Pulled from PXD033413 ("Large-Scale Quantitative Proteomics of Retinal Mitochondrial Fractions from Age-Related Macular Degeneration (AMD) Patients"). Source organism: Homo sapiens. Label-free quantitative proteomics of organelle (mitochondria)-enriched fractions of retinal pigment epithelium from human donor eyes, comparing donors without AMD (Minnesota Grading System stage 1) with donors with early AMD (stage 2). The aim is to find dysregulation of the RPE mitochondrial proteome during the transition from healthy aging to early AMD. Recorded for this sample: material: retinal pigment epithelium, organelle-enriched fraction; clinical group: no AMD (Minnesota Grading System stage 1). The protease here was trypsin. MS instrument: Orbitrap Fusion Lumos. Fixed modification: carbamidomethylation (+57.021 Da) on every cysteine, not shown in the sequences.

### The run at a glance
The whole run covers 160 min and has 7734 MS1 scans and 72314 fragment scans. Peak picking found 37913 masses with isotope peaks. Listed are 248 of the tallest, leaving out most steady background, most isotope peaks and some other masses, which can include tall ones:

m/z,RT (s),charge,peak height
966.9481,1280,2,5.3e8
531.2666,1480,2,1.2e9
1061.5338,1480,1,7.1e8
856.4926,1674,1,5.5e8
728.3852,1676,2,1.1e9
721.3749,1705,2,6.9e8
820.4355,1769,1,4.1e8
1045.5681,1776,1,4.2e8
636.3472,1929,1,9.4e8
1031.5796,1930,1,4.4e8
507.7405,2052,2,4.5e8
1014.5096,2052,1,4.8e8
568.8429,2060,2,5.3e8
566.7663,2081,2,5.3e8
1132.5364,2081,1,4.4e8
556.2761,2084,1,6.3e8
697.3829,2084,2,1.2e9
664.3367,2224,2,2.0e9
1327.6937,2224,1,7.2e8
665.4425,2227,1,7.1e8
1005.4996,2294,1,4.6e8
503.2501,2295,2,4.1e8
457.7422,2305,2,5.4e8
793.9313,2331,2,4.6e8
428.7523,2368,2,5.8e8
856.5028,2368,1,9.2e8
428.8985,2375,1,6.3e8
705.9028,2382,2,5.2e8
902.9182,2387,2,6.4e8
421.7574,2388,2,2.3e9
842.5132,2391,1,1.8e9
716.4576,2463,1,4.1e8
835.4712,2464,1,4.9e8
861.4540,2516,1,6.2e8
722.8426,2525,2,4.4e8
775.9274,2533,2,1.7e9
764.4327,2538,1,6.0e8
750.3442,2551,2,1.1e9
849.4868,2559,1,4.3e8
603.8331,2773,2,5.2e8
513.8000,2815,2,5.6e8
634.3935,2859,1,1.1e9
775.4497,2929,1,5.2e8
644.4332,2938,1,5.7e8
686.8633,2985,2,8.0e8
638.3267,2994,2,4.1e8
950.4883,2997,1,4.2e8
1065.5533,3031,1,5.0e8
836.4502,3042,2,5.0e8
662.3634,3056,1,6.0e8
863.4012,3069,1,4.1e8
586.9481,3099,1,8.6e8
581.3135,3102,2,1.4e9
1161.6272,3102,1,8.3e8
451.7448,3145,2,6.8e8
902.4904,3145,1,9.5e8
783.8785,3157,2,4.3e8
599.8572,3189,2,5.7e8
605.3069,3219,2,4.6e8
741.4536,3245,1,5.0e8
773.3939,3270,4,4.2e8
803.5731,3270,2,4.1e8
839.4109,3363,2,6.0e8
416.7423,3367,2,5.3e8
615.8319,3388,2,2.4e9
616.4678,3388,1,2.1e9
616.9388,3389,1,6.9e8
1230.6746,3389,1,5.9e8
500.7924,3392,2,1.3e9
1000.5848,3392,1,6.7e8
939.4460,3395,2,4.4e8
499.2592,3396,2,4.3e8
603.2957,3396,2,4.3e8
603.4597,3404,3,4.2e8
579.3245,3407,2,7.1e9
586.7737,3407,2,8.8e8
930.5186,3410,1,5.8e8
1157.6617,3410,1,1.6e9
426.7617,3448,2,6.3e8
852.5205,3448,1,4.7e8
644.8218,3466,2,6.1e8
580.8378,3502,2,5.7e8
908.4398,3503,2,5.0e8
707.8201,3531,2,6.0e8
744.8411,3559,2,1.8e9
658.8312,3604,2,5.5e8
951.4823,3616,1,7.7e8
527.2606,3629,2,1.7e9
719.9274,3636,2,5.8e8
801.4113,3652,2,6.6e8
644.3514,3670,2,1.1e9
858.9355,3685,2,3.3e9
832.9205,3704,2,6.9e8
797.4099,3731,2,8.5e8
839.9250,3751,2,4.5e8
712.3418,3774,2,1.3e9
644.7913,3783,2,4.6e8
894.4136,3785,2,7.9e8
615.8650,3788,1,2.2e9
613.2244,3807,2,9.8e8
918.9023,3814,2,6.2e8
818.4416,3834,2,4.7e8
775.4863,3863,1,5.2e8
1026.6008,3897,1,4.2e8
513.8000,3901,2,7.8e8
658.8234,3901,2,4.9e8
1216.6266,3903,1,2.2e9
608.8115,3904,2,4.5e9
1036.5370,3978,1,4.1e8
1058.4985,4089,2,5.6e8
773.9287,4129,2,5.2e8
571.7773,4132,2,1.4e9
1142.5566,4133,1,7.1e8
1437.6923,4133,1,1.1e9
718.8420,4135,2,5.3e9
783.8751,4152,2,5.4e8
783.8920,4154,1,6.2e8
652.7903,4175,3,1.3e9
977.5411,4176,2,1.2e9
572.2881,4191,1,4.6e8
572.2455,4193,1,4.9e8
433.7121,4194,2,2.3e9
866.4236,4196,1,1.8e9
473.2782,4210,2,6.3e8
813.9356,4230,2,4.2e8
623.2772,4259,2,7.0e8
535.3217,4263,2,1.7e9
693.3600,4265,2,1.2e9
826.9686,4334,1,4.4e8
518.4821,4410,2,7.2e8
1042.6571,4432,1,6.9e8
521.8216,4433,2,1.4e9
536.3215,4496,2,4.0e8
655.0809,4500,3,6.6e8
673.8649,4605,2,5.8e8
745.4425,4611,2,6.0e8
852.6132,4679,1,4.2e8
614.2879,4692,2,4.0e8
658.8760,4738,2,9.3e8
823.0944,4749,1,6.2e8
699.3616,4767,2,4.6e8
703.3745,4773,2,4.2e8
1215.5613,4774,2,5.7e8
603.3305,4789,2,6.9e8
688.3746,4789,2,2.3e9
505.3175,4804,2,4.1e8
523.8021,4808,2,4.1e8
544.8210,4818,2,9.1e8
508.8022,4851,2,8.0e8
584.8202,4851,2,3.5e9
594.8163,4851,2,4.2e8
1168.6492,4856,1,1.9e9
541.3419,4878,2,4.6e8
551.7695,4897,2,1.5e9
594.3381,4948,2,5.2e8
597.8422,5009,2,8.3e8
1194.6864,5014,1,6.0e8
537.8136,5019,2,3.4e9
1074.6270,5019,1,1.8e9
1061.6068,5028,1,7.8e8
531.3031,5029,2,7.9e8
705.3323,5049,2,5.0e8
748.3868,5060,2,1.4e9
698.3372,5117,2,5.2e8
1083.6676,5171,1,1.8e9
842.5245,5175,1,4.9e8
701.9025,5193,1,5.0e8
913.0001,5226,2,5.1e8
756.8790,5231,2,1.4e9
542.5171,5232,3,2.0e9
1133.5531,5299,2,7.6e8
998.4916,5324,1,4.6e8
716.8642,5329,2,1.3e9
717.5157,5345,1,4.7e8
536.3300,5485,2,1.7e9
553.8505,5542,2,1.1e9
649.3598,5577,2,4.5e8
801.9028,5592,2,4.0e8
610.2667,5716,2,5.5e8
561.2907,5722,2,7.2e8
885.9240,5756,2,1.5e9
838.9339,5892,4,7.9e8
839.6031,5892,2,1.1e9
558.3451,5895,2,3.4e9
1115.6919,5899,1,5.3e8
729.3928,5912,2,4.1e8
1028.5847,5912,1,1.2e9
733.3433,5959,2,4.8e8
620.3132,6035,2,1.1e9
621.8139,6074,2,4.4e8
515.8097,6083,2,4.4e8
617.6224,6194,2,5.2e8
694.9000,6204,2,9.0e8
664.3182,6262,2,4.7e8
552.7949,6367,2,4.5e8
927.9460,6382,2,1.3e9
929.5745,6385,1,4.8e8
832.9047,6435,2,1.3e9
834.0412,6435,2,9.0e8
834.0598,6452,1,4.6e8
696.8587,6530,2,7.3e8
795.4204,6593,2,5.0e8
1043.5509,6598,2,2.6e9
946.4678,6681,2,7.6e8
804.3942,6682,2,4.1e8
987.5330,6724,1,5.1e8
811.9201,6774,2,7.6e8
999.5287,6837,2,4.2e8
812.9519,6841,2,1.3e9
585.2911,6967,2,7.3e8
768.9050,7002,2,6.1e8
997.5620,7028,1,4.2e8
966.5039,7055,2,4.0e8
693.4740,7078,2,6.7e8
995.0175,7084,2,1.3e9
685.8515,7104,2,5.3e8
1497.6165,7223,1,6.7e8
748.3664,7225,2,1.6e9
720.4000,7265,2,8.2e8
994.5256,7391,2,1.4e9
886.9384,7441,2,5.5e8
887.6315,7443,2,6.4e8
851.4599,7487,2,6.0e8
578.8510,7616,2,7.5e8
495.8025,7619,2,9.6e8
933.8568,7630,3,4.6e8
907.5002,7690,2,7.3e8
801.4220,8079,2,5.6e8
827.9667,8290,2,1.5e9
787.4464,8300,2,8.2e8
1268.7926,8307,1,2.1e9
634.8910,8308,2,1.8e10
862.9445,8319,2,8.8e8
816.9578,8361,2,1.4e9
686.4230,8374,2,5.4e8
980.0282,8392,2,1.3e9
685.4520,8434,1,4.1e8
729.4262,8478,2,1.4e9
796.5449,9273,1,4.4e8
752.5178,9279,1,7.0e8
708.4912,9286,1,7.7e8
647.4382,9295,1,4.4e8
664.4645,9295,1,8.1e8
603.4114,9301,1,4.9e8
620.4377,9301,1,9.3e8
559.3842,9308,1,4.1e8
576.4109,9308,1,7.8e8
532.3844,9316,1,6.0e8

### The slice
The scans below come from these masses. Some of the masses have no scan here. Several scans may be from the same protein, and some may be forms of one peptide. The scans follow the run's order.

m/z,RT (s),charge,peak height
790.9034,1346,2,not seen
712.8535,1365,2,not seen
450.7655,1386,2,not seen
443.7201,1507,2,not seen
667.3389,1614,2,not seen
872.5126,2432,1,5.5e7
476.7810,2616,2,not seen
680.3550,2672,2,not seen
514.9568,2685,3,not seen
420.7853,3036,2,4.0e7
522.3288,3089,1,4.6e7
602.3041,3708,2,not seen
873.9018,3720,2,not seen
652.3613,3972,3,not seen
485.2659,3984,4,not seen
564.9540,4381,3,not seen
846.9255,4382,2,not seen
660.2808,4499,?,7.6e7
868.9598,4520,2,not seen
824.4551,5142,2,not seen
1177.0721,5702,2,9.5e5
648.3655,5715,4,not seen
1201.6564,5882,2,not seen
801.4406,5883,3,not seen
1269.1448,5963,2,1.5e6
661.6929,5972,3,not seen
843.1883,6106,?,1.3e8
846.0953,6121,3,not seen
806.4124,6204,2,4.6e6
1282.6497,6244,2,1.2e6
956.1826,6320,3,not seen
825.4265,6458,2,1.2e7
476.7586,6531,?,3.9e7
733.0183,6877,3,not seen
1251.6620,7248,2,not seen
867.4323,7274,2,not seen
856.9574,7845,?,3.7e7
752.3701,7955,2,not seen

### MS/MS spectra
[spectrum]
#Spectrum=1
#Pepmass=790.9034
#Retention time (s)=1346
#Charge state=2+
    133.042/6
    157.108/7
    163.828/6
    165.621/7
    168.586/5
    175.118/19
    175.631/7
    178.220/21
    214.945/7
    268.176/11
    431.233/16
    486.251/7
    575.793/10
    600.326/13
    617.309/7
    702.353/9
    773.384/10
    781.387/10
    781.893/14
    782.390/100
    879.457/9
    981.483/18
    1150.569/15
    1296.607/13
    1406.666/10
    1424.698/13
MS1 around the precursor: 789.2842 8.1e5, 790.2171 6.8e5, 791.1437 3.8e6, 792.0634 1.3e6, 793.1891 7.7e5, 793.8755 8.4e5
Identified fragments: 782.390 p-NH3²⁺, 175.118 y1, 981.483 y9, 431.233 y3, 1150.569 b10, 781.893 p-H2O²⁺, 600.326 b4, 1296.607 y11, 1424.698 y12, 268.176 b2-NH3, 1406.666 b12, 575.793 b10²⁺, 879.457 b7, 702.353 y6, 157.108 y1-H2O
Potential peptides:
#1 RKWEAAHAAEQQR (0.99)
From: a variant or close relative of HLA class I histocompatibility antigen, A alpha chain (HLA-A, P04439)

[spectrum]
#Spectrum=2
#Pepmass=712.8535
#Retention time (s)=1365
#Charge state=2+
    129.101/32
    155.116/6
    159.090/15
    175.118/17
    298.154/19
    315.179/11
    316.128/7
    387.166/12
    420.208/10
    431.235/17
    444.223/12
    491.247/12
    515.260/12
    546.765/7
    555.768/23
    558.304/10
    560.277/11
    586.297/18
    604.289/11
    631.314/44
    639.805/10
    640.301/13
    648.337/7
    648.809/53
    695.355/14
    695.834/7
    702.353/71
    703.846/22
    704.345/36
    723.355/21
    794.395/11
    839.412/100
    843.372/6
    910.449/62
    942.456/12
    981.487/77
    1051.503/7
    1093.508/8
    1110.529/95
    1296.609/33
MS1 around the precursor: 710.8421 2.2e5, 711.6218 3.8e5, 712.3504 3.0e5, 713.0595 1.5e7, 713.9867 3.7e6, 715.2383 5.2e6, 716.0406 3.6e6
Relative to scan 1, this peptide measures about 156.10 Da lighter. Recurring here: scan 1's y1, y3, y6, y9 and y11. Shifted by that mass: that scan's b4 to 444.223 (b3 here), b7 to 723.355 (b6 here).
Identified fragments: 839.412 y7, 1110.529 y10, 981.487 y9, 702.353 y6, 910.449 y8, 648.809 y11²⁺, 631.314 y5, 704.345 p-NH3²⁺, 1296.609 y11, 555.768 y10²⁺, 703.846 p-H2O²⁺, 723.355 b6, 298.154 b2-NH3, 586.297 b5, 175.118 y1, 431.235 y3, 159.090 imm. W, 640.301 y11-NH3²⁺, 387.166 internal-WEA, 444.223 b3, 491.247 y9²⁺, 515.260 b4, 560.277 y4, 794.395 b7, 315.179 b2, 420.208 y7²⁺, 639.805 y11-H2O²⁺, 558.304 a5, 1093.508 y10-NH3, 316.128 internal-WE, 546.765 y10-H2O²⁺
Potential peptides:
#1 KWEAAHAAEQQR (0.99)
From: a variant or close relative of HLA class I histocompatibility antigen, A alpha chain (HLA-A, P04439)

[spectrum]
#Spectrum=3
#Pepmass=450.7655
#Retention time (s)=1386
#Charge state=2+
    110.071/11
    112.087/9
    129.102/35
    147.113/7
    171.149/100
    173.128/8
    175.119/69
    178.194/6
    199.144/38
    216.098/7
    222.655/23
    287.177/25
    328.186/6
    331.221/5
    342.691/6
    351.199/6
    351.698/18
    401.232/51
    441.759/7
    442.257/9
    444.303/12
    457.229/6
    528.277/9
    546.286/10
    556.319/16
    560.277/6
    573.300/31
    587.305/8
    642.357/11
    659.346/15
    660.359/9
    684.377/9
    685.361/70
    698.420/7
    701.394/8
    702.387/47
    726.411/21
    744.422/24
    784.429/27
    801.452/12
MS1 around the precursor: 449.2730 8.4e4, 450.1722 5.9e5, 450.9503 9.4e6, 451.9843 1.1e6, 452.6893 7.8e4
Identified fragments: 171.149 a2, 685.361 y5-NH3, 175.119 y1, 401.232 y6²⁺, 702.387 y5, 199.144 b2, 784.429 y6-NH3, 287.177 y4²⁺, 726.411 b6, 351.698 y5²⁺, 556.319 y4-NH3, 444.303 y3, 801.452 y6, 528.277 internal-EEIR, 684.377 y5-H2O, 442.257 p-NH3²⁺, 112.087 imm. R-NH3, 441.759 p-H2O²⁺, 698.420 a6, 342.691 y5-H2O²⁺, 457.229 b4, 328.186 b3, 331.221 y2
Potential peptides:
#1 VVEEIRR (0.99)
From: Peroxisomal multifunctional enzyme type 2 (HSD17B4, P51659)

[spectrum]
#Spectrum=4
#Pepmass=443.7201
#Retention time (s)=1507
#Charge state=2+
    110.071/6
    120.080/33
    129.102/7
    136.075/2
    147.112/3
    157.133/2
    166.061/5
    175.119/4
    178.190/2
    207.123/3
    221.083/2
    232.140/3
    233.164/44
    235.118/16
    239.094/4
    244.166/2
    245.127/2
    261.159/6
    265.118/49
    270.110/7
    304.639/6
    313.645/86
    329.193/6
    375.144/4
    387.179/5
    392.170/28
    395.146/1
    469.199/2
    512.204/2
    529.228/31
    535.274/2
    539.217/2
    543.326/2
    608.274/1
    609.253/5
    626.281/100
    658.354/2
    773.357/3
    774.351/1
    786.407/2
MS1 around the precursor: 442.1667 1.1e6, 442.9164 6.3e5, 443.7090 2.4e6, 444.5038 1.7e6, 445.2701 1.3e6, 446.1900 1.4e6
Identified fragments: 626.281 y5, 313.645 y5²⁺, 265.118 y4²⁺, 233.164 a2, 120.080 imm. F, 529.228 y4, 392.170 y3, 235.118 internal-PH, 261.159 b2, 110.071 imm. H, 387.179 y6²⁺, 609.253 y5-NH3, 175.119 y1, 375.144 y3-NH3, 773.357 y6, 207.123 internal-PH-CO, 232.140 y2, 512.204 y4-NH3, 245.127 internal-FP, 395.146 internal-PHC
Potential peptides:
#1 LFPHCGR (0.98)
From: V-type proton ATPase subunit d 1 (ATP6V0D1, P61421) (or a close relative)

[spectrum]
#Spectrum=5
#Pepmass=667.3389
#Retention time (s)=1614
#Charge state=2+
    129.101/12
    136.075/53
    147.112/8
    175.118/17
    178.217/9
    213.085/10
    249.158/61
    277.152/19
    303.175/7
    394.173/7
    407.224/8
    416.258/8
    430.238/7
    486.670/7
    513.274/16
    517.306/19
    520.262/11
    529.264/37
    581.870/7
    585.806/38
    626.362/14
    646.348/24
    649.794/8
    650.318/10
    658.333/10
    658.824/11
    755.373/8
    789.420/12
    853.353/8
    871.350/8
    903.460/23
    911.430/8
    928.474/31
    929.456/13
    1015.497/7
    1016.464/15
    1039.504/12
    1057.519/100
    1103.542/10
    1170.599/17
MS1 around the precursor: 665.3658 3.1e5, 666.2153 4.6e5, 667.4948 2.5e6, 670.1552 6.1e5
Identified fragments: 1057.519 y9, 249.158 a2, 136.075 imm. Y, 585.806 y10²⁺, 529.264 y9²⁺, 928.474 y8, 646.348 y5, 517.306 y4, 277.152 b2, 1170.599 y10, 175.118 y1, 1039.504 y9-H2O, 658.824 p-NH3²⁺, 520.262 y9-H2O²⁺, 658.333 p-H2O²⁺, 416.258 y3, 303.175 y2
Potential peptides:
#1 YLEN[Ammonia-loss]GKETLQR (0.75)
#2 something unlisted (0.25)
From: HLA class I histocompatibility antigen, A alpha chain (HLA-A, P04439) (or a close relative), if the peptide is right

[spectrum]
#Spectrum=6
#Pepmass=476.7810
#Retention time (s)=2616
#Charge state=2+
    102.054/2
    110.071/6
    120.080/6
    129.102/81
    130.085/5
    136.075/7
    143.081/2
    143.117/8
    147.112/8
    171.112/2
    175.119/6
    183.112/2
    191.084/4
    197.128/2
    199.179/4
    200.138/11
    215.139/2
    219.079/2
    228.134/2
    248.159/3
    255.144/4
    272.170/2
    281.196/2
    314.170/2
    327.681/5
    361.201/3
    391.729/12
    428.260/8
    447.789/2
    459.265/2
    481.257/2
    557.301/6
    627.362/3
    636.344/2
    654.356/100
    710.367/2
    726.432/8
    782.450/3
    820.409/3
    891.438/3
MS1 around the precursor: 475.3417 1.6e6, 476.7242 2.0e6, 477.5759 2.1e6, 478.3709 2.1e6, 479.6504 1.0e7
Identified fragments: 654.356 y6, 391.729 y7²⁺, 428.260 y4, 143.117 a2, 175.119 y1, 557.301 y5, 327.681 y6²⁺, 255.144 y2-NH3, 782.450 y7, 197.128 internal-VP, 272.170 y2, 636.344 y6-H2O, 102.054 imm. E, 171.112 b2, 281.196 b3-H2O
Potential peptides:
#1 GLKPEGVPR (0.99)
From: Sodium/potassium-transporting ATPase subunit beta-3 (ATP1B3, P54709)

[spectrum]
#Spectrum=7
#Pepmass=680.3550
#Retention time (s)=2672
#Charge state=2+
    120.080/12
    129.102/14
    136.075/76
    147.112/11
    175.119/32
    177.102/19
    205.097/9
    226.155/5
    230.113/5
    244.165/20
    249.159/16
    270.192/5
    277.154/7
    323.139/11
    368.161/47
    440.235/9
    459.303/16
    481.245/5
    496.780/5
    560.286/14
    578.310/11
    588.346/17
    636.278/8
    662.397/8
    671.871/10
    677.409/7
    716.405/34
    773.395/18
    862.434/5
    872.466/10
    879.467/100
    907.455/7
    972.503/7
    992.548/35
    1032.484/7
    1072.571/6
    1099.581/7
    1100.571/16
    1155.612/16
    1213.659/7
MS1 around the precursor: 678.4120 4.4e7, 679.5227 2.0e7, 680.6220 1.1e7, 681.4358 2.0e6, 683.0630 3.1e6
Identified fragments: 879.467 y7, 136.075 imm. Y, 368.161 b3, 992.548 y8, 716.405 y6, 175.119 y1, 177.102 a2, 588.346 y5, 459.303 y4, 249.159 internal-YI-CO, 1155.612 y9, 120.080 imm. F, 578.310 y9²⁺, 440.235 y7²⁺, 205.097 b2, 277.154 internal-YI, 862.434 y7-NH3, 496.780 y8²⁺, 481.245 b4
Potential peptides:
#1 GFYIYQEGVKR (0.99)
From: Trifunctional enzyme subunit alpha, mitochondrial (HADHA, P40939)

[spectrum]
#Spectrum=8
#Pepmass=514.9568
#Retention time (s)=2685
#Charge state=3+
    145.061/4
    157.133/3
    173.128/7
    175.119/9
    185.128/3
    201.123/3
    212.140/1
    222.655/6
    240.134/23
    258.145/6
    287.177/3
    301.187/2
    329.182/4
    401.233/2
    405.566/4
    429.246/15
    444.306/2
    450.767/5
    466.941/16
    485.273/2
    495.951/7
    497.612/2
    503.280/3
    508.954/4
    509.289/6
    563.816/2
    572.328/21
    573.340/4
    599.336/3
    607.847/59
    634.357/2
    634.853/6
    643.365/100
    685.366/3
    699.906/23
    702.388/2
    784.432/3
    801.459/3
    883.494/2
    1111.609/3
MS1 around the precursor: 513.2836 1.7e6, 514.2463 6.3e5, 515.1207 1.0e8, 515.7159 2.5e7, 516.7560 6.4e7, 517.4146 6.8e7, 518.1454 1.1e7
Against scan 3, this peptide measures about 642.33 Da heavier. Shared peaks include that scan's y1, y3, y4²⁺, y5, y6 and y6²⁺.
Identified fragments: 643.365 y11²⁺, 607.847 y10²⁺, 699.906 y12²⁺, 240.134 b3-H2O, 572.328 y9²⁺, 466.941 y12³⁺, 429.246 y11³⁺, 175.119 y1, 173.128 internal-SL-CO, 495.951 y13³⁺, 222.655 y3²⁺, 509.289 p-H2O³⁺ 13C, 634.853 y11-NH3²⁺, 258.145 b3, 450.767 y7²⁺, 508.954 p-H2O³⁺, 145.061 b2, 329.182 b4, 784.432 y6-NH3, 801.459 y6, 201.123 internal-SL, 599.336 y10-NH3²⁺, 157.133 internal-LA-CO, 287.177 y4²⁺, 185.128 internal-LA, 685.366 y5-NH3, 634.357 y11-H2O²⁺, 883.494 y7-NH3, 401.233 y6²⁺, 702.388 y5, 563.816 y9-NH3²⁺, 444.306 y3, 301.187 a4
Potential peptides:
#1 GSLAADKVVEEIRR (0.99)
From: Peroxisomal multifunctional enzyme type 2 (HSD17B4, P51659)

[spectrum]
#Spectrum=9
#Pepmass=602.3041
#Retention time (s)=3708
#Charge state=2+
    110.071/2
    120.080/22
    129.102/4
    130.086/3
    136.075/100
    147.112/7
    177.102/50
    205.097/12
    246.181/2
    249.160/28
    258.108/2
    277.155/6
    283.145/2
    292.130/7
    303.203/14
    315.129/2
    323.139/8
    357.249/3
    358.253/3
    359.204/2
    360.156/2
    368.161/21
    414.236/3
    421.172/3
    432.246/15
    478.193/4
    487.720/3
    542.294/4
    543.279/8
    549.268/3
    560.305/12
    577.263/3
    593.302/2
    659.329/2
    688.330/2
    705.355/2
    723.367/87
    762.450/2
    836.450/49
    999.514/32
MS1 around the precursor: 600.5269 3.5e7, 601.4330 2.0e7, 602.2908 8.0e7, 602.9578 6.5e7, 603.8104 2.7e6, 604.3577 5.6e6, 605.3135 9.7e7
Compared with scan 7, the neutral mass is about 156.10 Da lighter. Recurring here: that scan's b2 and b3. Shifted by that mass: scan 7's y4 to 303.203 (y3 here), y5 to 432.246 (y4 here), y6 to 560.305 (y5 here), y7 to 723.367 (y6 here), y8 to 836.450 (y7 here).
Identified fragments: 136.075 imm. Y, 723.367 y6, 177.102 a2, 836.450 y7, 999.514 y8, 249.160 internal-YI-CO, 120.080 imm. F, 368.161 b3, 432.246 y4, 303.203 y3, 205.097 b2, 560.305 y5, 543.279 y5-NH3, 147.112 y1, 292.130 internal-YQ, 277.155 internal-YI, 542.294 y5-H2O, 478.193 internal-YQEG, 129.102 y1-H2O, 130.086 y1-NH3, 421.172 internal-YQE, 414.236 y4-H2O, 246.181 y2, 593.302 p-H2O²⁺, 315.129 internal-QEG, 705.355 y6-H2O, 258.108 internal-QE
Potential peptides:
#1 GFYIYQEGVK (0.99)
From: Trifunctional enzyme subunit alpha, mitochondrial (HADHA, P40939)

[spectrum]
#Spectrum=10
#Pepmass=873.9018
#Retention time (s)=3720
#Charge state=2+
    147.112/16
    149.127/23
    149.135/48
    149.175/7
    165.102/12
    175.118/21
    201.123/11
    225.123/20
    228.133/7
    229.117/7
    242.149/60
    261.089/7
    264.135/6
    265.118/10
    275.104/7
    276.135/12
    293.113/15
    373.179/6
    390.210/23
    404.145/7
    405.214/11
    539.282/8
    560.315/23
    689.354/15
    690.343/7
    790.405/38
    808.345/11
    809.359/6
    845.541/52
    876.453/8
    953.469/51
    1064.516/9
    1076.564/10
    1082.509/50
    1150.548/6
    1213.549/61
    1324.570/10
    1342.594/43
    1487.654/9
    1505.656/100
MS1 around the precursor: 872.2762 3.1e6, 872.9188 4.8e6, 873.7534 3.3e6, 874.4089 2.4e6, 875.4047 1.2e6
Identified fragments: 1505.656 y12, 1213.549 y10, 242.149 b2, 953.469 y8, 1082.509 y9, 1342.594 y11, 790.405 y7, 560.315 y5, 390.210 y3, 175.118 y1, 225.123 b2-NH3, 293.113 internal-YE, 689.354 y6, 405.214 b3, 201.123 internal-IS, 265.118 internal-YT, 1487.654 y12-H2O, 261.089 internal-EM, 275.104 internal-YE-H2O, 373.179 y3-NH3
Potential peptides:
#1 IQYEMEYTEGISQR (0.99)
From: Mitochondrial fission factor (MFF, Q9GZY8)

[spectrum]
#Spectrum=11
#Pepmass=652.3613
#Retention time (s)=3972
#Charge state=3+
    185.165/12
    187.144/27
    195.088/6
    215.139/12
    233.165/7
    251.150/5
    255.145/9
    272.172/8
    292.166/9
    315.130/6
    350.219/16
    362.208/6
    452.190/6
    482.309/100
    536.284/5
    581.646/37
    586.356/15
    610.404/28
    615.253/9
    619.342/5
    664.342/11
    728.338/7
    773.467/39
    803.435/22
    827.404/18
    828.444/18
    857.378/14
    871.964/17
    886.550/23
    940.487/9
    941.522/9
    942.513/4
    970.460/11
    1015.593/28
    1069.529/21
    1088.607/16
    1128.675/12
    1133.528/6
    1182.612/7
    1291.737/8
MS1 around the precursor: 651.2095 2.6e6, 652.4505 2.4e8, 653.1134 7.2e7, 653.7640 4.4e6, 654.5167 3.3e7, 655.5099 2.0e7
Identified fragments: 482.309 y4, 773.467 y6, 581.646 y14³⁺, 610.404 y5, 1015.593 y8, 886.550 y7, 803.435 y13²⁺, 1069.529 b9, 827.404 b7, 871.964 y14²⁺, 350.219 b3, 1128.675 y9, 185.165 a2, 664.342 b6, 255.145 y2-NH3, 940.487 b8, 292.166 internal-YK, 272.172 y2, 1291.737 y10, 1182.612 b10, 452.190 internal-HGEQ, 195.088 internal-HG, 315.130 internal-GEQ, 251.150 internal-LH, 619.342 y15³⁺, 536.284 b5
Potential peptides:
#1 VLHGEQYLELYKPLPR (0.99)
From: Peroxisomal multifunctional enzyme type 2 (HSD17B4, P51659)

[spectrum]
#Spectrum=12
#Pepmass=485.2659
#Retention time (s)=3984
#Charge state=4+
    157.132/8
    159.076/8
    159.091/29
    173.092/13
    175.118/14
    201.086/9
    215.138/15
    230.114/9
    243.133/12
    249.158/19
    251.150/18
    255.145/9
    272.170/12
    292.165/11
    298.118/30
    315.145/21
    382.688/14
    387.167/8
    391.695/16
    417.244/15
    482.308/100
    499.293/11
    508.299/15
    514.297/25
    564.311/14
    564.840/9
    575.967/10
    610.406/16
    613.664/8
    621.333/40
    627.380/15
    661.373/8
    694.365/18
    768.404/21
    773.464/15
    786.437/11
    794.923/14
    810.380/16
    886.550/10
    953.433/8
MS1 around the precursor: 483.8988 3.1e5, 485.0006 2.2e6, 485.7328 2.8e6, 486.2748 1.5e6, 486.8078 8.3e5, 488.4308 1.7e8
Compared with scan 11, the neutral mass is about 17.03 Da lighter. Shared peaks include scan 11's y2, y4, y5, y6 and y7. Moved by the same mass, divided by the ion's charge: scan 11's b7 to 810.380, y13²⁺ to 794.923, y14³⁺ to 575.967, y15³⁺ to 613.664.
Identified fragments: 482.308 y4, 768.404 b13-H2O²⁺, 251.150 internal-LH, 810.380 b7, 610.406 y5, 773.464 y6, 508.299 y8²⁺, 215.138 internal-LE-CO, 794.923 y13²⁺, 175.118 y1, 243.133 internal-LE, 272.170 y2, 499.293 y8-H2O²⁺, 292.165 internal-YK, 886.550 y7, 575.967 y14³⁺, 564.840 y9²⁺, 255.145 y2-NH3, 613.664 y15³⁺
Potential peptides:
#1 VLHGEQ[Ammonia-loss]YLELYKPLPR (0.70)
#2 something unlisted (0.30)
From: Peroxisomal multifunctional enzyme type 2 (HSD17B4, P51659), if the peptide is right

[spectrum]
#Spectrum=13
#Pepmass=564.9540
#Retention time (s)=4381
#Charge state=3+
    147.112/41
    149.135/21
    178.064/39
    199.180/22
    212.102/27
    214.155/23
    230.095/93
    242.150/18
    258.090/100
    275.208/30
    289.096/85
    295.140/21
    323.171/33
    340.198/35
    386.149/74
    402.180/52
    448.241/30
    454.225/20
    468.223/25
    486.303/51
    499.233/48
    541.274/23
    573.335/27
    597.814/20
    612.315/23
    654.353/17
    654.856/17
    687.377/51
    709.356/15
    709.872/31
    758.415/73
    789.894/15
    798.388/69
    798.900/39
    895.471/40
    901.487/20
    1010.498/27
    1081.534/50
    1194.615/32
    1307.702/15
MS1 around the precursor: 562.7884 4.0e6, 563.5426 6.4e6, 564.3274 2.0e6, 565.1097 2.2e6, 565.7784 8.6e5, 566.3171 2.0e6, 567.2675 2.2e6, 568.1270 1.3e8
Identified fragments: 258.090 b2, 230.095 a2, 289.096 internal-CQ, 386.149 b3, 758.415 y7, 798.388 b7, 402.180 internal-CQL, 486.303 y4, 687.377 y6, 1081.534 y10, 499.233 b4, 147.112 y1, 895.471 y8, 340.198 internal-PNK, 1194.615 y11, 709.872 y13-NH3²⁺, 448.241 y8²⁺, 275.208 y2, 573.335 y5, 1010.498 y9, 212.102 internal-PN, 468.223 b8²⁺, 214.155 internal-QL-CO, 612.315 b5, 541.274 y10²⁺, 597.814 y11²⁺, 242.150 internal-QL, 654.856 y12²⁺ 13C, 654.353 y12²⁺, 1307.702 y12, 789.894 y14-NH3²⁺
Potential peptides:
#1 PCQLLADHANSPNKK (0.99)
From: Trifunctional enzyme subunit alpha, mitochondrial (HADHA, P40939)

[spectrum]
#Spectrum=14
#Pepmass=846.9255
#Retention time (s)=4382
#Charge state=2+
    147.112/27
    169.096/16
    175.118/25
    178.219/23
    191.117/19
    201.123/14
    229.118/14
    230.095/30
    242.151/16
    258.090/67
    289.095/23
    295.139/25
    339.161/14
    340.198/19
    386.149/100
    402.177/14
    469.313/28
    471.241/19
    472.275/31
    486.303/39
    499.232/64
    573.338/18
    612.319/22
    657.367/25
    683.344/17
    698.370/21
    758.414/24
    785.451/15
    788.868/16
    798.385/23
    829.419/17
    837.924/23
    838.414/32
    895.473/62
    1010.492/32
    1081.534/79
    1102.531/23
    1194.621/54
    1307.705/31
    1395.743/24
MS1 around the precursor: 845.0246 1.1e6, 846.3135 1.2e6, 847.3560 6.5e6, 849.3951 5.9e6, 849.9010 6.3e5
The same neutral mass as scan 13, at another charge and at about the same time. Recurring here: that scan's y4, y5, y7, y8, y9, y10, y11 and y12.
Identified fragments: 386.149 b3, 1081.534 y10, 258.090 b2, 499.232 b4, 895.473 y8, 1194.621 y11, 486.303 y4, 1010.492 y9, 838.414 p-NH3²⁺, 1307.705 y12, 230.095 a2, 147.112 y1, 758.414 y7, 798.385 b7, 289.095 internal-CQ, 837.924 p-H2O²⁺, 612.319 b5, 340.198 internal-PNK, 471.241 a4, 573.338 y5, 242.151 internal-QL, 402.177 internal-CQL
Potential peptides:
#1 PCQLLADHANSPNKK (0.99)
From: Trifunctional enzyme subunit alpha, mitochondrial (HADHA, P40939)

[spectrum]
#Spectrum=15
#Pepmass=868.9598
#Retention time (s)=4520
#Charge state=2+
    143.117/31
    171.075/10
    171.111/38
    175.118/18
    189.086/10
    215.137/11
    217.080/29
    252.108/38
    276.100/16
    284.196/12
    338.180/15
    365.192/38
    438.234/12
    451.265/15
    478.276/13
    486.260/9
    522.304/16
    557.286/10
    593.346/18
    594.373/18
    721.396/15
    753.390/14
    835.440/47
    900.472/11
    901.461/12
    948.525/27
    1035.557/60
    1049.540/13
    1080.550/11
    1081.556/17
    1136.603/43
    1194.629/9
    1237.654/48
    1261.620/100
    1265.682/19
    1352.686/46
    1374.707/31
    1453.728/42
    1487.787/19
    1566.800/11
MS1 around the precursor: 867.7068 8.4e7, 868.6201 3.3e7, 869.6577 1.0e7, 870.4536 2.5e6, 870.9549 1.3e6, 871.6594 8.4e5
Identified fragments: 1035.557 y9, 1237.654 y11, 835.440 y7, 1352.686 y12, 1136.603 y10, 1453.728 y13, 171.111 b2, 143.117 a2, 217.080 internal-TD, 948.525 y8, 593.346 y5, 175.118 y1, 522.304 y4, 338.180 y2, 721.396 y6, 451.265 y3, 284.196 b3, 215.137 internal-LT, 1566.800 y14, 189.086 internal-TS, 171.075 internal-TS-H2O
Potential peptides:
#1 AVLTDTTSLNQAALYR (0.99)
From: Peroxisomal multifunctional enzyme type 2 (HSD17B4, P51659)

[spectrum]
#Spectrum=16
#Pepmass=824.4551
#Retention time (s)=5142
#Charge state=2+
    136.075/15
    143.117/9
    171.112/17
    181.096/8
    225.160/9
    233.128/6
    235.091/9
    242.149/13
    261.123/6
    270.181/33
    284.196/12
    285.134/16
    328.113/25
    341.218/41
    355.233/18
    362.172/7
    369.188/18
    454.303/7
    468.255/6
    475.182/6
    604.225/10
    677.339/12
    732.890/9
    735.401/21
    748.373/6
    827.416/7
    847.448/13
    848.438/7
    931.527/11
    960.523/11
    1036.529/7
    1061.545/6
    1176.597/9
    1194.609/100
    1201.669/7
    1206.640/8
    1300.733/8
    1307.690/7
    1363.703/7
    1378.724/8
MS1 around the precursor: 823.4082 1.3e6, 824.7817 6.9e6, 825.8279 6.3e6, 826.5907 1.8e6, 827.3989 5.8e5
Identified fragments: 1194.609 y11, 341.218 b4, 270.181 b3, 355.233 internal-AVAI, 171.112 b2, 242.149 internal-AVA, 677.339 internal-PNRPPD, 284.196 internal-VAI, 235.091 y2, 143.117 a2, 1176.597 y11-H2O, 1378.724 y13, 1300.733 b13, 454.303 b5, 1307.690 y12, 1201.669 b12, 827.416 y8
Potential peptides:
#1 VAVAIPNRPPDAVLTD (0.99)
From: Peroxisomal multifunctional enzyme type 2 (HSD17B4, P51659)

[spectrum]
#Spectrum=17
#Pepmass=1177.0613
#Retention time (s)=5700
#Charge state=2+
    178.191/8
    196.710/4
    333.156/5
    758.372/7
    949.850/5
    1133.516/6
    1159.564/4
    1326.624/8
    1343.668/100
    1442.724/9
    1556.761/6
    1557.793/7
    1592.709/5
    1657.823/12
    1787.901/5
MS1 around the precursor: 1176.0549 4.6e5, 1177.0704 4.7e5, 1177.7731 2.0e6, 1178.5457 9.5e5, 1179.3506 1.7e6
Identified fragments: 1343.668 y12, 1657.823 y15, 1442.724 y13, 1326.624 y12-NH3, 758.372 y7, 1133.516 y10, 1556.761 y14
Potential peptides:
#1 YAFGQETNVPLNNFSAD[Dehydrated]QVTR (0.25)
#2 YAFGQETNVPLNNFSADQVT[Dehydrated]R (0.05)
#3 YAFGQETNVPLNNFS[Dehydrated]ADQVTR (0.05)
#4 something unlisted (0.65)
From: NADH dehydrogenase [ubiquinone] 1 alpha subcomplex subunit 2 (NDUFA2, O43678), if the peptide is right

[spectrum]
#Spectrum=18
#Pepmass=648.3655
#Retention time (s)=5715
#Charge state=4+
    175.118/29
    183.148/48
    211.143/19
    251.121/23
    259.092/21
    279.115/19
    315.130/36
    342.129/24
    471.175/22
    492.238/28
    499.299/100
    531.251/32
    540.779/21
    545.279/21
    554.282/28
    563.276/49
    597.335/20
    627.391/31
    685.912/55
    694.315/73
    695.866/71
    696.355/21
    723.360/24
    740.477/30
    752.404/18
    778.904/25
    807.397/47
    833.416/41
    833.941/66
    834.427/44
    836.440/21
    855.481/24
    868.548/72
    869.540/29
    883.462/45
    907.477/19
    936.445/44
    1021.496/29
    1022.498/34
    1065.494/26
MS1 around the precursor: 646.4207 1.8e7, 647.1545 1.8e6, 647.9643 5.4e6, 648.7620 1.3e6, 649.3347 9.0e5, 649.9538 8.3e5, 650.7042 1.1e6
Identified fragments: 499.299 y4, 685.912 y12²⁺, 883.462 b7, 627.391 y5, 740.477 y6, 175.118 y1, 554.282 b9²⁺, 778.904 b14-H2O²⁺, 545.279 b9-H2O²⁺
Potential peptides:
#1 DRQELLQHSLPLGSYLLKPVQR (0.90)
From: Pleckstrin homology domain-containing family G member 3 (PLEKHG3, A1L390)

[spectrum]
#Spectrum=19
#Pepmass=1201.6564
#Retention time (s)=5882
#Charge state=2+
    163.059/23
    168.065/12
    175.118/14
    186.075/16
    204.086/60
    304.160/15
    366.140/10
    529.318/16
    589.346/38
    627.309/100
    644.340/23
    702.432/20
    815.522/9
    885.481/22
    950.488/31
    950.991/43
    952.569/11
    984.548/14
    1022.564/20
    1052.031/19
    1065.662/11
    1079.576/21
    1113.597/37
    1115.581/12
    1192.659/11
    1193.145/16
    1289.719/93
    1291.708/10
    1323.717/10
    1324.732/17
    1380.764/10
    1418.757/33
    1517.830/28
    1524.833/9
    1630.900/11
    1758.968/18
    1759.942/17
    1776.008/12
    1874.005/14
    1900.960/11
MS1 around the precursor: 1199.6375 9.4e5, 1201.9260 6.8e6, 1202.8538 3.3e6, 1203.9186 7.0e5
Identified fragments: 627.309 y5, 1289.719 y12, 1113.597 b10, 1418.757 y13, 1517.830 y14, 644.340 b6, 885.481 b8, 1079.576 y10, 1022.564 y9, 1758.968 y16, 1193.145 p-NH3²⁺, 529.318 b5, 304.160 y2, 1874.005 y17, 175.118 y1, 984.548 b9, 1776.008 b17, 1630.900 y15, 1192.659 y11, 1323.717 b12, 1380.764 b13
Potential peptides:
#1 KMGLVDQLVEPLGPGLKPPEER (0.99)
From: Trifunctional enzyme subunit alpha, mitochondrial (HADHA, P40939)

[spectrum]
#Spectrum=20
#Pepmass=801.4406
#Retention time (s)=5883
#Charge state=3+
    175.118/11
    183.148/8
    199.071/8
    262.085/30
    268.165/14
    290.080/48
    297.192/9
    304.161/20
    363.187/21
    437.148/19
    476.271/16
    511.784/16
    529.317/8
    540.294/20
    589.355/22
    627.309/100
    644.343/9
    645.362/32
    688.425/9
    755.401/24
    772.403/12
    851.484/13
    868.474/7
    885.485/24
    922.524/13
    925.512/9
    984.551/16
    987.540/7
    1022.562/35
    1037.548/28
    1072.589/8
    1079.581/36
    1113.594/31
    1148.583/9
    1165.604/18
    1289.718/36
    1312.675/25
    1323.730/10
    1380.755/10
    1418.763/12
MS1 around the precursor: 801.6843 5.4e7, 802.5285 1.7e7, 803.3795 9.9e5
The same neutral mass as scan 19, at another charge and at about the same time. Shared peaks include that scan's b13, y1, y2, y5, y9, y10, y12 and y13.
Identified fragments: 627.309 y5, 1289.718 y12, 1079.581 y10, 1022.562 y9, 645.362 y12²⁺, 1113.594 b10, 885.485 b8, 755.401 y6, 304.161 y2, 540.294 y10²⁺, 984.551 b9, 511.784 y9²⁺, 268.165 internal-PLG, 772.403 b7, 1418.763 y13, 175.118 y1, 1380.755 b13, 1323.730 b12, 644.343 b6, 925.512 y8, 529.317 b5
Potential peptides:
#1 KMGLVDQLVEPLGPGLKPPEER (0.99)
From: Trifunctional enzyme subunit alpha, mitochondrial (HADHA, P40939)
Likely interfering peptide: CEFQDAYVLLSEK (2+), giving 290.080 b2, 363.187 y3, 437.148 b3, 476.271 y4, 589.355 y5, 688.425 y6, 851.484 y7, 922.524 y8, 1037.548 y9, 1165.604 y10, 1312.675 y11

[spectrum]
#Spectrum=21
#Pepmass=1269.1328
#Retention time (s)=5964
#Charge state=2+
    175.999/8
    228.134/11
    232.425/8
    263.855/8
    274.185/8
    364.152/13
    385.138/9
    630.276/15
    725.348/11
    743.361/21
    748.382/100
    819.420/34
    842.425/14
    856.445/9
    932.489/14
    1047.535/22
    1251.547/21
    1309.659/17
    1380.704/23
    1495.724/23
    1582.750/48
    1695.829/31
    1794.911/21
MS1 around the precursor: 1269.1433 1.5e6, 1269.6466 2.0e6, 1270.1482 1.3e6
Identified fragments: 748.382 y8, 1582.750 y16, 819.420 y9, 1695.829 y17, 1495.724 y15, 1380.704 y14, 1047.535 y11, 743.361 b7, 1794.911 y18, 1309.659 y13, 630.276 b6, 932.489 y10, 842.425 b8, 725.348 b7-H2O, 228.134 b2
Potential peptides:
#1 VQETGDIVISN[Deamidated]AYVDLAPTSGTSAK (0.98)
From: Peroxisomal multifunctional enzyme type 2 (HSD17B4, P51659)

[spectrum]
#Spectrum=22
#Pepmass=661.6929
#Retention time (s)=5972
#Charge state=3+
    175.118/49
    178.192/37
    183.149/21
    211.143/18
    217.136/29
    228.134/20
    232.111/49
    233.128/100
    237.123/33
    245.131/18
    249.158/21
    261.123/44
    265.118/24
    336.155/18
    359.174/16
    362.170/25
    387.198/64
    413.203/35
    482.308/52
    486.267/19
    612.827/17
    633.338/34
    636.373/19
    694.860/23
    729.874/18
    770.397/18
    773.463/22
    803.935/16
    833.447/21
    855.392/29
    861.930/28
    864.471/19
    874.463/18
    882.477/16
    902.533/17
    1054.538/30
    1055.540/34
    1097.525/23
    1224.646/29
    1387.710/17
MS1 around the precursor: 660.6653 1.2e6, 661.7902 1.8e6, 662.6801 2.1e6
Identified fragments: no ion series assigned
Potential peptides: unassigned

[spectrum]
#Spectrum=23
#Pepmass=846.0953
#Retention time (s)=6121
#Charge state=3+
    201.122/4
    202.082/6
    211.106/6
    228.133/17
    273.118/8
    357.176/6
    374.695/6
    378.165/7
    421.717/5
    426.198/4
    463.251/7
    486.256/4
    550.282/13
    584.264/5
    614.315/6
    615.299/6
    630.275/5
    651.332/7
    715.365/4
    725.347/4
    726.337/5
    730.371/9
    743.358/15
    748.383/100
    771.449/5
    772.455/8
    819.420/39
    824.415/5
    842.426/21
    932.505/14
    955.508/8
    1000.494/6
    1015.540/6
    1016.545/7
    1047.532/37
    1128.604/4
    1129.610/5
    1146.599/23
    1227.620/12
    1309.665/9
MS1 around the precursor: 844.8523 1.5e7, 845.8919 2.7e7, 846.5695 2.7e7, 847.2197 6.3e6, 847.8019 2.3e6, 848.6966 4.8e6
Against scan 21, this peptide measures about 0.99 Da lighter. Recurring here: scan 21's b6, b7, b8, y8, y9, y10, y11 and y13.
Identified fragments: 748.383 y8, 819.420 y9, 1047.532 y11, 1146.599 y12, 842.426 b8, 228.133 b2, 743.358 b7, 932.505 y10, 550.282 y6, 1227.620 b12, 730.371 y8-H2O, 1309.665 y13, 955.508 b9, 273.118 internal-SNA, 463.251 y5, 378.165 internal-YVD, 651.332 y7, 202.082 internal-SN, 374.695 y8²⁺, 211.106 b2-NH3, 357.176 b3, 630.275 b6, 824.415 b8-H2O, 726.337 b7-NH3, 715.365 a7, 201.122 y2-NH3, 725.347 b7-H2O
Potential peptides:
#1 VQETGDIVISNAYVDLAPTSGTSAK (0.99)
From: Peroxisomal multifunctional enzyme type 2 (HSD17B4, P51659)

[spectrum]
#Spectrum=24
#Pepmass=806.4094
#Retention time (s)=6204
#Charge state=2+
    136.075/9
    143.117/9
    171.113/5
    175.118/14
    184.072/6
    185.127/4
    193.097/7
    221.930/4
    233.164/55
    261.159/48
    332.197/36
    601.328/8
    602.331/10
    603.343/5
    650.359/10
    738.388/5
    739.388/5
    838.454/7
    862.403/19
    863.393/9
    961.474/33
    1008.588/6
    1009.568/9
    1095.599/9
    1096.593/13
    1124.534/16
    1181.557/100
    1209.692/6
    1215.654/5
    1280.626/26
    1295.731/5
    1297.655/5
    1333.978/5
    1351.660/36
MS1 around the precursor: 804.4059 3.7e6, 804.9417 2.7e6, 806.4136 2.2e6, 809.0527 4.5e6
Identified fragments: 1181.557 y10, 233.164 a2, 261.159 b2, 332.197 b3, 1351.660 y12, 961.474 y8, 1280.626 y11, 862.403 y7, 1124.534 y9, 175.118 y1, 650.359 y5, 136.075 imm. Y, 143.117 internal-AV-CO, 171.113 internal-AV, 185.127 internal-IA
Potential peptides:
#1 FIAVGYVD[Dehydrated]DTQFVR (0.45)
#2 FIAVGYVDD[Dehydrated]TQFVR (0.45)
From: HLA class I histocompatibility antigen, A alpha chain (HLA-A, P04439)

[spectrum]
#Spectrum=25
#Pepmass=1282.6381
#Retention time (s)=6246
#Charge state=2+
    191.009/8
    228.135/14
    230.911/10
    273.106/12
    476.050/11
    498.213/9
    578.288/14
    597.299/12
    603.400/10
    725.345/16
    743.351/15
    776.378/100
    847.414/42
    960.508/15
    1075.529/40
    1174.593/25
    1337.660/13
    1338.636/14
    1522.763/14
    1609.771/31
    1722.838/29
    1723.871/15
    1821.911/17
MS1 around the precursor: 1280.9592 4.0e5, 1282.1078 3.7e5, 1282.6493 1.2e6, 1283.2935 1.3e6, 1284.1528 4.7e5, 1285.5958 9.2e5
Identified fragments: 776.378 y8, 847.414 y9, 1075.529 y11, 1609.771 y16, 1722.838 y17, 1174.593 y12, 1821.911 y18, 725.345 b7-H2O, 960.508 y10, 743.351 b7, 228.135 b2, 578.288 y6, 1522.763 y15, 1337.660 y13, 498.213 b5-NH3
Potential peptides:
#1 VQETGDIVISNAYVDLAPTS[Formyl]GTSAK (0.35)
#2 VQETGDIVISNAYVDLAPTSGTS[Formyl]AK (0.35)
#3 VQETGDIVISNAYVDLAPTSGT[Formyl]SAK (0.15)
#4 something unlisted (0.15)
From: Peroxisomal multifunctional enzyme type 2 (HSD17B4, P51659)

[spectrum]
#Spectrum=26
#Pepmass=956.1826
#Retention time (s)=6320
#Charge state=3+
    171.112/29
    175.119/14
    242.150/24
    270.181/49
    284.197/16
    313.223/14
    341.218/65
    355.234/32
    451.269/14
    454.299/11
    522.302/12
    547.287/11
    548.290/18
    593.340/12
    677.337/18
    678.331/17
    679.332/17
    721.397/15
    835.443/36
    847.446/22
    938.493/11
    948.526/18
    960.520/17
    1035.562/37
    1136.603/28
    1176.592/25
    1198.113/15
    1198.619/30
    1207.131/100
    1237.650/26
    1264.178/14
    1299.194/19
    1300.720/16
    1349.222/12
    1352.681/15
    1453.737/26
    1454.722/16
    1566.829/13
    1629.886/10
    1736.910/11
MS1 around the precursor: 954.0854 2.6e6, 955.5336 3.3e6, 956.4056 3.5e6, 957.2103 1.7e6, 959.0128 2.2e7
Relative to scan 15, this peptide measures about 1129.62 Da heavier. The peaks in common include that scan's y7, y8, y9, y10, y11, y12, y13 and y14. Shifted by that mass: scan 15's b2 to 1300.720 (b13 here).
Identified fragments: 1207.131 y22²⁺, 341.218 b4, 270.181 b3, 1035.562 y9, 835.443 y7, 355.234 internal-AVAI, 1198.619 y22-NH3²⁺, 171.112 b2, 1136.603 y10, 1237.650 y11, 1453.737 y13, 242.150 internal-AVA, 1299.194 y24²⁺, 948.526 y8, 677.337 internal-PNRPPD, 284.197 internal-VAI, 1300.720 b13, 1352.681 y12, 1198.113 y22-H2O²⁺, 721.397 y6, 313.223 a4, 175.119 y1, 451.269 y3, 1566.829 y14, 522.302 y4, 593.340 y5, 454.299 b5, 1736.910 y16, 1629.886 b16
Potential peptides:
#1 VAVAIPNRPPDAVLTDTTSLNQAALYR (0.99)
From: Peroxisomal multifunctional enzyme type 2 (HSD17B4, P51659)

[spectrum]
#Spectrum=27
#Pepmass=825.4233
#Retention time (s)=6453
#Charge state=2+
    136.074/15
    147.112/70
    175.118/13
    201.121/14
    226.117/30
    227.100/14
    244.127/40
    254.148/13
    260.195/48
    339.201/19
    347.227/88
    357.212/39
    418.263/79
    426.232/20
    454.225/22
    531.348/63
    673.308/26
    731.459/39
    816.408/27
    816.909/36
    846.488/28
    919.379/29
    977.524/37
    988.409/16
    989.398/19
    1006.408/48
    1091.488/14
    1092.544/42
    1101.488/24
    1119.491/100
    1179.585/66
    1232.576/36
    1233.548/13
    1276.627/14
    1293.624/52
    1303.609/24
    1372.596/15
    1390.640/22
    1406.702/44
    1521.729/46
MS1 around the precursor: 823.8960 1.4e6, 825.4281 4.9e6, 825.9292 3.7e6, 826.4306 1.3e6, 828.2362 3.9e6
Identified fragments: 1119.491 b10, 347.227 y3, 418.263 y4, 147.112 y1, 1179.585 y11, 531.348 y5, 1293.624 y12, 1006.408 b9, 260.195 y2, 1521.729 y14, 1406.702 y13, 1092.544 y10, 244.127 b2, 731.459 y7, 357.212 b3, 977.524 y9, 816.909 p-NH3²⁺, 1232.576 b11, 226.117 b2-H2O, 919.379 b8, 846.488 y8, 816.408 p-H2O²⁺, 673.308 b6, 1303.609 b12, 1101.488 b10-H2O, 1390.640 b13, 454.225 b4-NH3, 339.201 b3-H2O, 988.409 b9-H2O, 201.121 internal-SI, 227.100 b2-NH3
Potential peptides:
#1 KDLNSDMDSILASLK (0.99)
From: Trifunctional enzyme subunit alpha, mitochondrial (HADHA, P40939)

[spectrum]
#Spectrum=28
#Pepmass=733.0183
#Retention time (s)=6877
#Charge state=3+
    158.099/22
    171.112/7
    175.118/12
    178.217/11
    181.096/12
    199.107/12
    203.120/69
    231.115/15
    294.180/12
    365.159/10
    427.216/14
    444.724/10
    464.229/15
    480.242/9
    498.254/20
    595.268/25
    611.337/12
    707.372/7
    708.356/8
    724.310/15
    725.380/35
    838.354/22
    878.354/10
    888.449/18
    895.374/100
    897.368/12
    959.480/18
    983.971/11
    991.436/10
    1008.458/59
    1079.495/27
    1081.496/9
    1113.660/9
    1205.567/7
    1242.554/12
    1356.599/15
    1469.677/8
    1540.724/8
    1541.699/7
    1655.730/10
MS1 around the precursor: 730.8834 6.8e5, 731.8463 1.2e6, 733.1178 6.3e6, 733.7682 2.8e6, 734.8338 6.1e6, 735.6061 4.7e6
Identified fragments: 725.380 y5, 427.216 y6²⁺, 175.118 y1, 708.356 y5-NH3, 707.372 y5-H2O
Potential peptides:
#1 QLSQQSDGDRDLQEHRQR selected as M+1 (0.50)
#2 something unlisted (0.50)
From: Exocyst complex component 8 (EXOC8, Q8IYI6), if the peptide is right

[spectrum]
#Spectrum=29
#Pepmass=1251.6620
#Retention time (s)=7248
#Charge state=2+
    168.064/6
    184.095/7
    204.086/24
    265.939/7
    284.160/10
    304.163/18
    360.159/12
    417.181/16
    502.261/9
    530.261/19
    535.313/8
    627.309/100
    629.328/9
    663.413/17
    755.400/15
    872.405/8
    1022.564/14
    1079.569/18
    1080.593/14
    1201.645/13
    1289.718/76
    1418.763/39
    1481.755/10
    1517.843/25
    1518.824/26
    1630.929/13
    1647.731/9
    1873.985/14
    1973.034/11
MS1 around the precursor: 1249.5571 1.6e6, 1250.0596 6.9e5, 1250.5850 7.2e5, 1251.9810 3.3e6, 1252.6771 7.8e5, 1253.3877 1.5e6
Against scan 20, the neutral mass is about 100.01 Da heavier. Recurring here: scan 20's y2, y5, y6, y9, y10, y12 and y13. Moved by the same mass: scan 20's b5 to 629.328, b7 to 872.405.
Identified fragments: 627.309 y5, 1289.718 y12, 1418.763 y13, 1517.843 y14, 530.261 b4, 304.163 y2, 1079.569 y10, 417.181 b3, 755.400 y6, 1022.564 y9, 1873.985 y17, 1630.929 y15, 360.159 b2, 1973.034 y18, 629.328 b5, 872.405 b7
Potential peptides:
#1 K[Succinyl]MGLVDQLVEPLGPGLKPPEER (0.90)
From: Trifunctional enzyme subunit alpha, mitochondrial (HADHA, P40939)

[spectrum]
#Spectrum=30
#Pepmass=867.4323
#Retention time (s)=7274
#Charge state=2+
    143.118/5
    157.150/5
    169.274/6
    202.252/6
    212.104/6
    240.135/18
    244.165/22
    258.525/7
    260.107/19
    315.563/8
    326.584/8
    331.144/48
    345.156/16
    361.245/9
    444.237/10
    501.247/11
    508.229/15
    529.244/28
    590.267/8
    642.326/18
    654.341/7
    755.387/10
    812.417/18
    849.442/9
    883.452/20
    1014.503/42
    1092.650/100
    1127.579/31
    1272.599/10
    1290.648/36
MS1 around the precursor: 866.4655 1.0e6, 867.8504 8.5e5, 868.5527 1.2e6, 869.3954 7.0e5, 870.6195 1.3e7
Identified fragments: 331.144 b3, 1014.503 y10, 1290.648 y12, 1127.579 y11, 244.165 y2, 883.452 y9, 260.107 b2, 812.417 y8, 755.387 y7, 654.341 y6
Potential peptides:
#1 VCALYIMAGTVD[Dehydrated]DVPK (0.40)
#2 VCALYIMAGTVDD[Dehydrated]VPK (0.40)
#3 something unlisted (0.20)
From: Malectin (MLEC, Q14165)

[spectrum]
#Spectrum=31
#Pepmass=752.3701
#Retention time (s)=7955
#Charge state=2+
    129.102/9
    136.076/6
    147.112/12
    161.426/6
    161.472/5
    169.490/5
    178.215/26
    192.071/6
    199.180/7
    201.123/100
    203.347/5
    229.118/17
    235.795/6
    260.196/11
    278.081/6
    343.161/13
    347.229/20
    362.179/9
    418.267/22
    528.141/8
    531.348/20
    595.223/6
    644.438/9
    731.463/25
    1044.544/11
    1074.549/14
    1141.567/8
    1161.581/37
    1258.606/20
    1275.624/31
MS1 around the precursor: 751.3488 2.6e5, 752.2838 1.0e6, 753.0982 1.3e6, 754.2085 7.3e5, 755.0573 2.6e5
Identified fragments: 201.123 a2, 1161.581 y11, 1275.624 y12, 731.463 y7, 418.267 y4, 531.348 y5, 1258.606 y12-NH3, 347.229 y3, 229.118 b2, 1074.549 y10, 343.161 b3, 147.112 y1, 260.196 y2, 644.438 y6, 129.102 y1-H2O
Potential peptides:
#1 DLNSD[Dehydrated]MDSILASLK (0.45)
#2 DLNSDMD[Dehydrated]SILASLK (0.45)
#3 something unlisted (0.10)
From: Trifunctional enzyme subunit alpha, mitochondrial (HADHA, P40939)

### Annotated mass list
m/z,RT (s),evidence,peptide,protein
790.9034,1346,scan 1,RKWEAAHAAEQQR,a variant or close relative of HLA-A
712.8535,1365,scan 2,KWEAAHAAEQQR,a variant or close relative of HLA-A
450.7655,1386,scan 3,VVEEIRR,HSD17B4
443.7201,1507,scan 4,LFPHCGR,ATP6V0D1 (or a close relative)
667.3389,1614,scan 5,YLEN[Ammonia-loss]GKETLQR (uncertain),"HLA-A (or a close relative), if the peptide is right"
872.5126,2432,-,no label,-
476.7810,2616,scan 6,GLKPEGVPR,ATP1B3
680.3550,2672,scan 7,GFYIYQEGVKR,HADHA
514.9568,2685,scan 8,GSLAADKVVEEIRR,HSD17B4
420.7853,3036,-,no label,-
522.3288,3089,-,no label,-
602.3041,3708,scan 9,GFYIYQEGVK,HADHA
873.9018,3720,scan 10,IQYEMEYTEGISQR,MFF
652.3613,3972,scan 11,VLHGEQYLELYKPLPR,HSD17B4
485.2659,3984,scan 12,VLHGEQ[Ammonia-loss]YLELYKPLPR (uncertain),"HSD17B4, if the peptide is right"
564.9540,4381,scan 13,PCQLLADHANSPNKK,HADHA
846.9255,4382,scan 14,PCQLLADHANSPNKK,HADHA
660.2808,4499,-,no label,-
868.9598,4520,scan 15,AVLTDTTSLNQAALYR,HSD17B4
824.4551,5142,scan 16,VAVAIPNRPPDAVLTD,HSD17B4
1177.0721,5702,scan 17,YAFGQETNVPLNNFSAD[Dehydrated]QVTR (only a guess),"NDUFA2, if the peptide is right"
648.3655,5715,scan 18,DRQELLQHSLPLGSYLLKPVQR,PLEKHG3
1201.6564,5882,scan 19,KMGLVDQLVEPLGPGLKPPEER,HADHA
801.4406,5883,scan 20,KMGLVDQLVEPLGPGLKPPEER,HADHA
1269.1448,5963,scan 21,VQETGDIVISN[Deamidated]AYVDLAPTSGTSAK,HSD17B4
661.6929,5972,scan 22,no label,-
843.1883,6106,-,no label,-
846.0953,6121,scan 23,VQETGDIVISNAYVDLAPTSGTSAK,HSD17B4
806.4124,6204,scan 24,FIAVGYVD[Dehydrated]DTQFVR (site uncertain),HLA-A
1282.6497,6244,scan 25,VQETGDIVISNAYVDLAPTS[Formyl]GTSAK (site uncertain),HSD17B4
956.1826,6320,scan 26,VAVAIPNRPPDAVLTDTTSLNQAALYR,HSD17B4
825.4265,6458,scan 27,KDLNSDMDSILASLK,HADHA
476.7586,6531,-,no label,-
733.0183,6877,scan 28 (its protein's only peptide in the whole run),QLSQQSDGDRDLQEHRQR selected as M+1 (uncertain),"EXOC8, if the peptide is right (rests on one peptide)"
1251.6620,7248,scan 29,K[Succinyl]MGLVDQLVEPLGPGLKPPEER,HADHA
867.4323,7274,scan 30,VCALYIMAGTVD[Dehydrated]DVPK (site uncertain),MLEC
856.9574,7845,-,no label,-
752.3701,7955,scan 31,DLNSD[Dehydrated]MDSILASLK (site uncertain),HADHA

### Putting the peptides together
- Scans 1, 2 and 24: 3 peptides of HLA class I histocompatibility antigen, A alpha chain (HLA-A, P04439) or of its close relatives. Scan 5 may belong here too.
- Scans 3, 8, 11, 15, 16, 21, 23, 25 and 26: 7 peptides of Peroxisomal multifunctional enzyme type 2 (HSD17B4, P51659). These scans cover residues 51-64, 404-419, 480-506 and 590-614 of its 736 residues. Scan 12 may belong here too.
- Scans 7, 9, 13, 14, 19, 20, 27, 29 and 31: 6 peptides of Trifunctional enzyme subunit alpha, mitochondrial (HADHA, P40939). These scans cover residues 214-235, 635-660 and 746-760 of its 763 residues.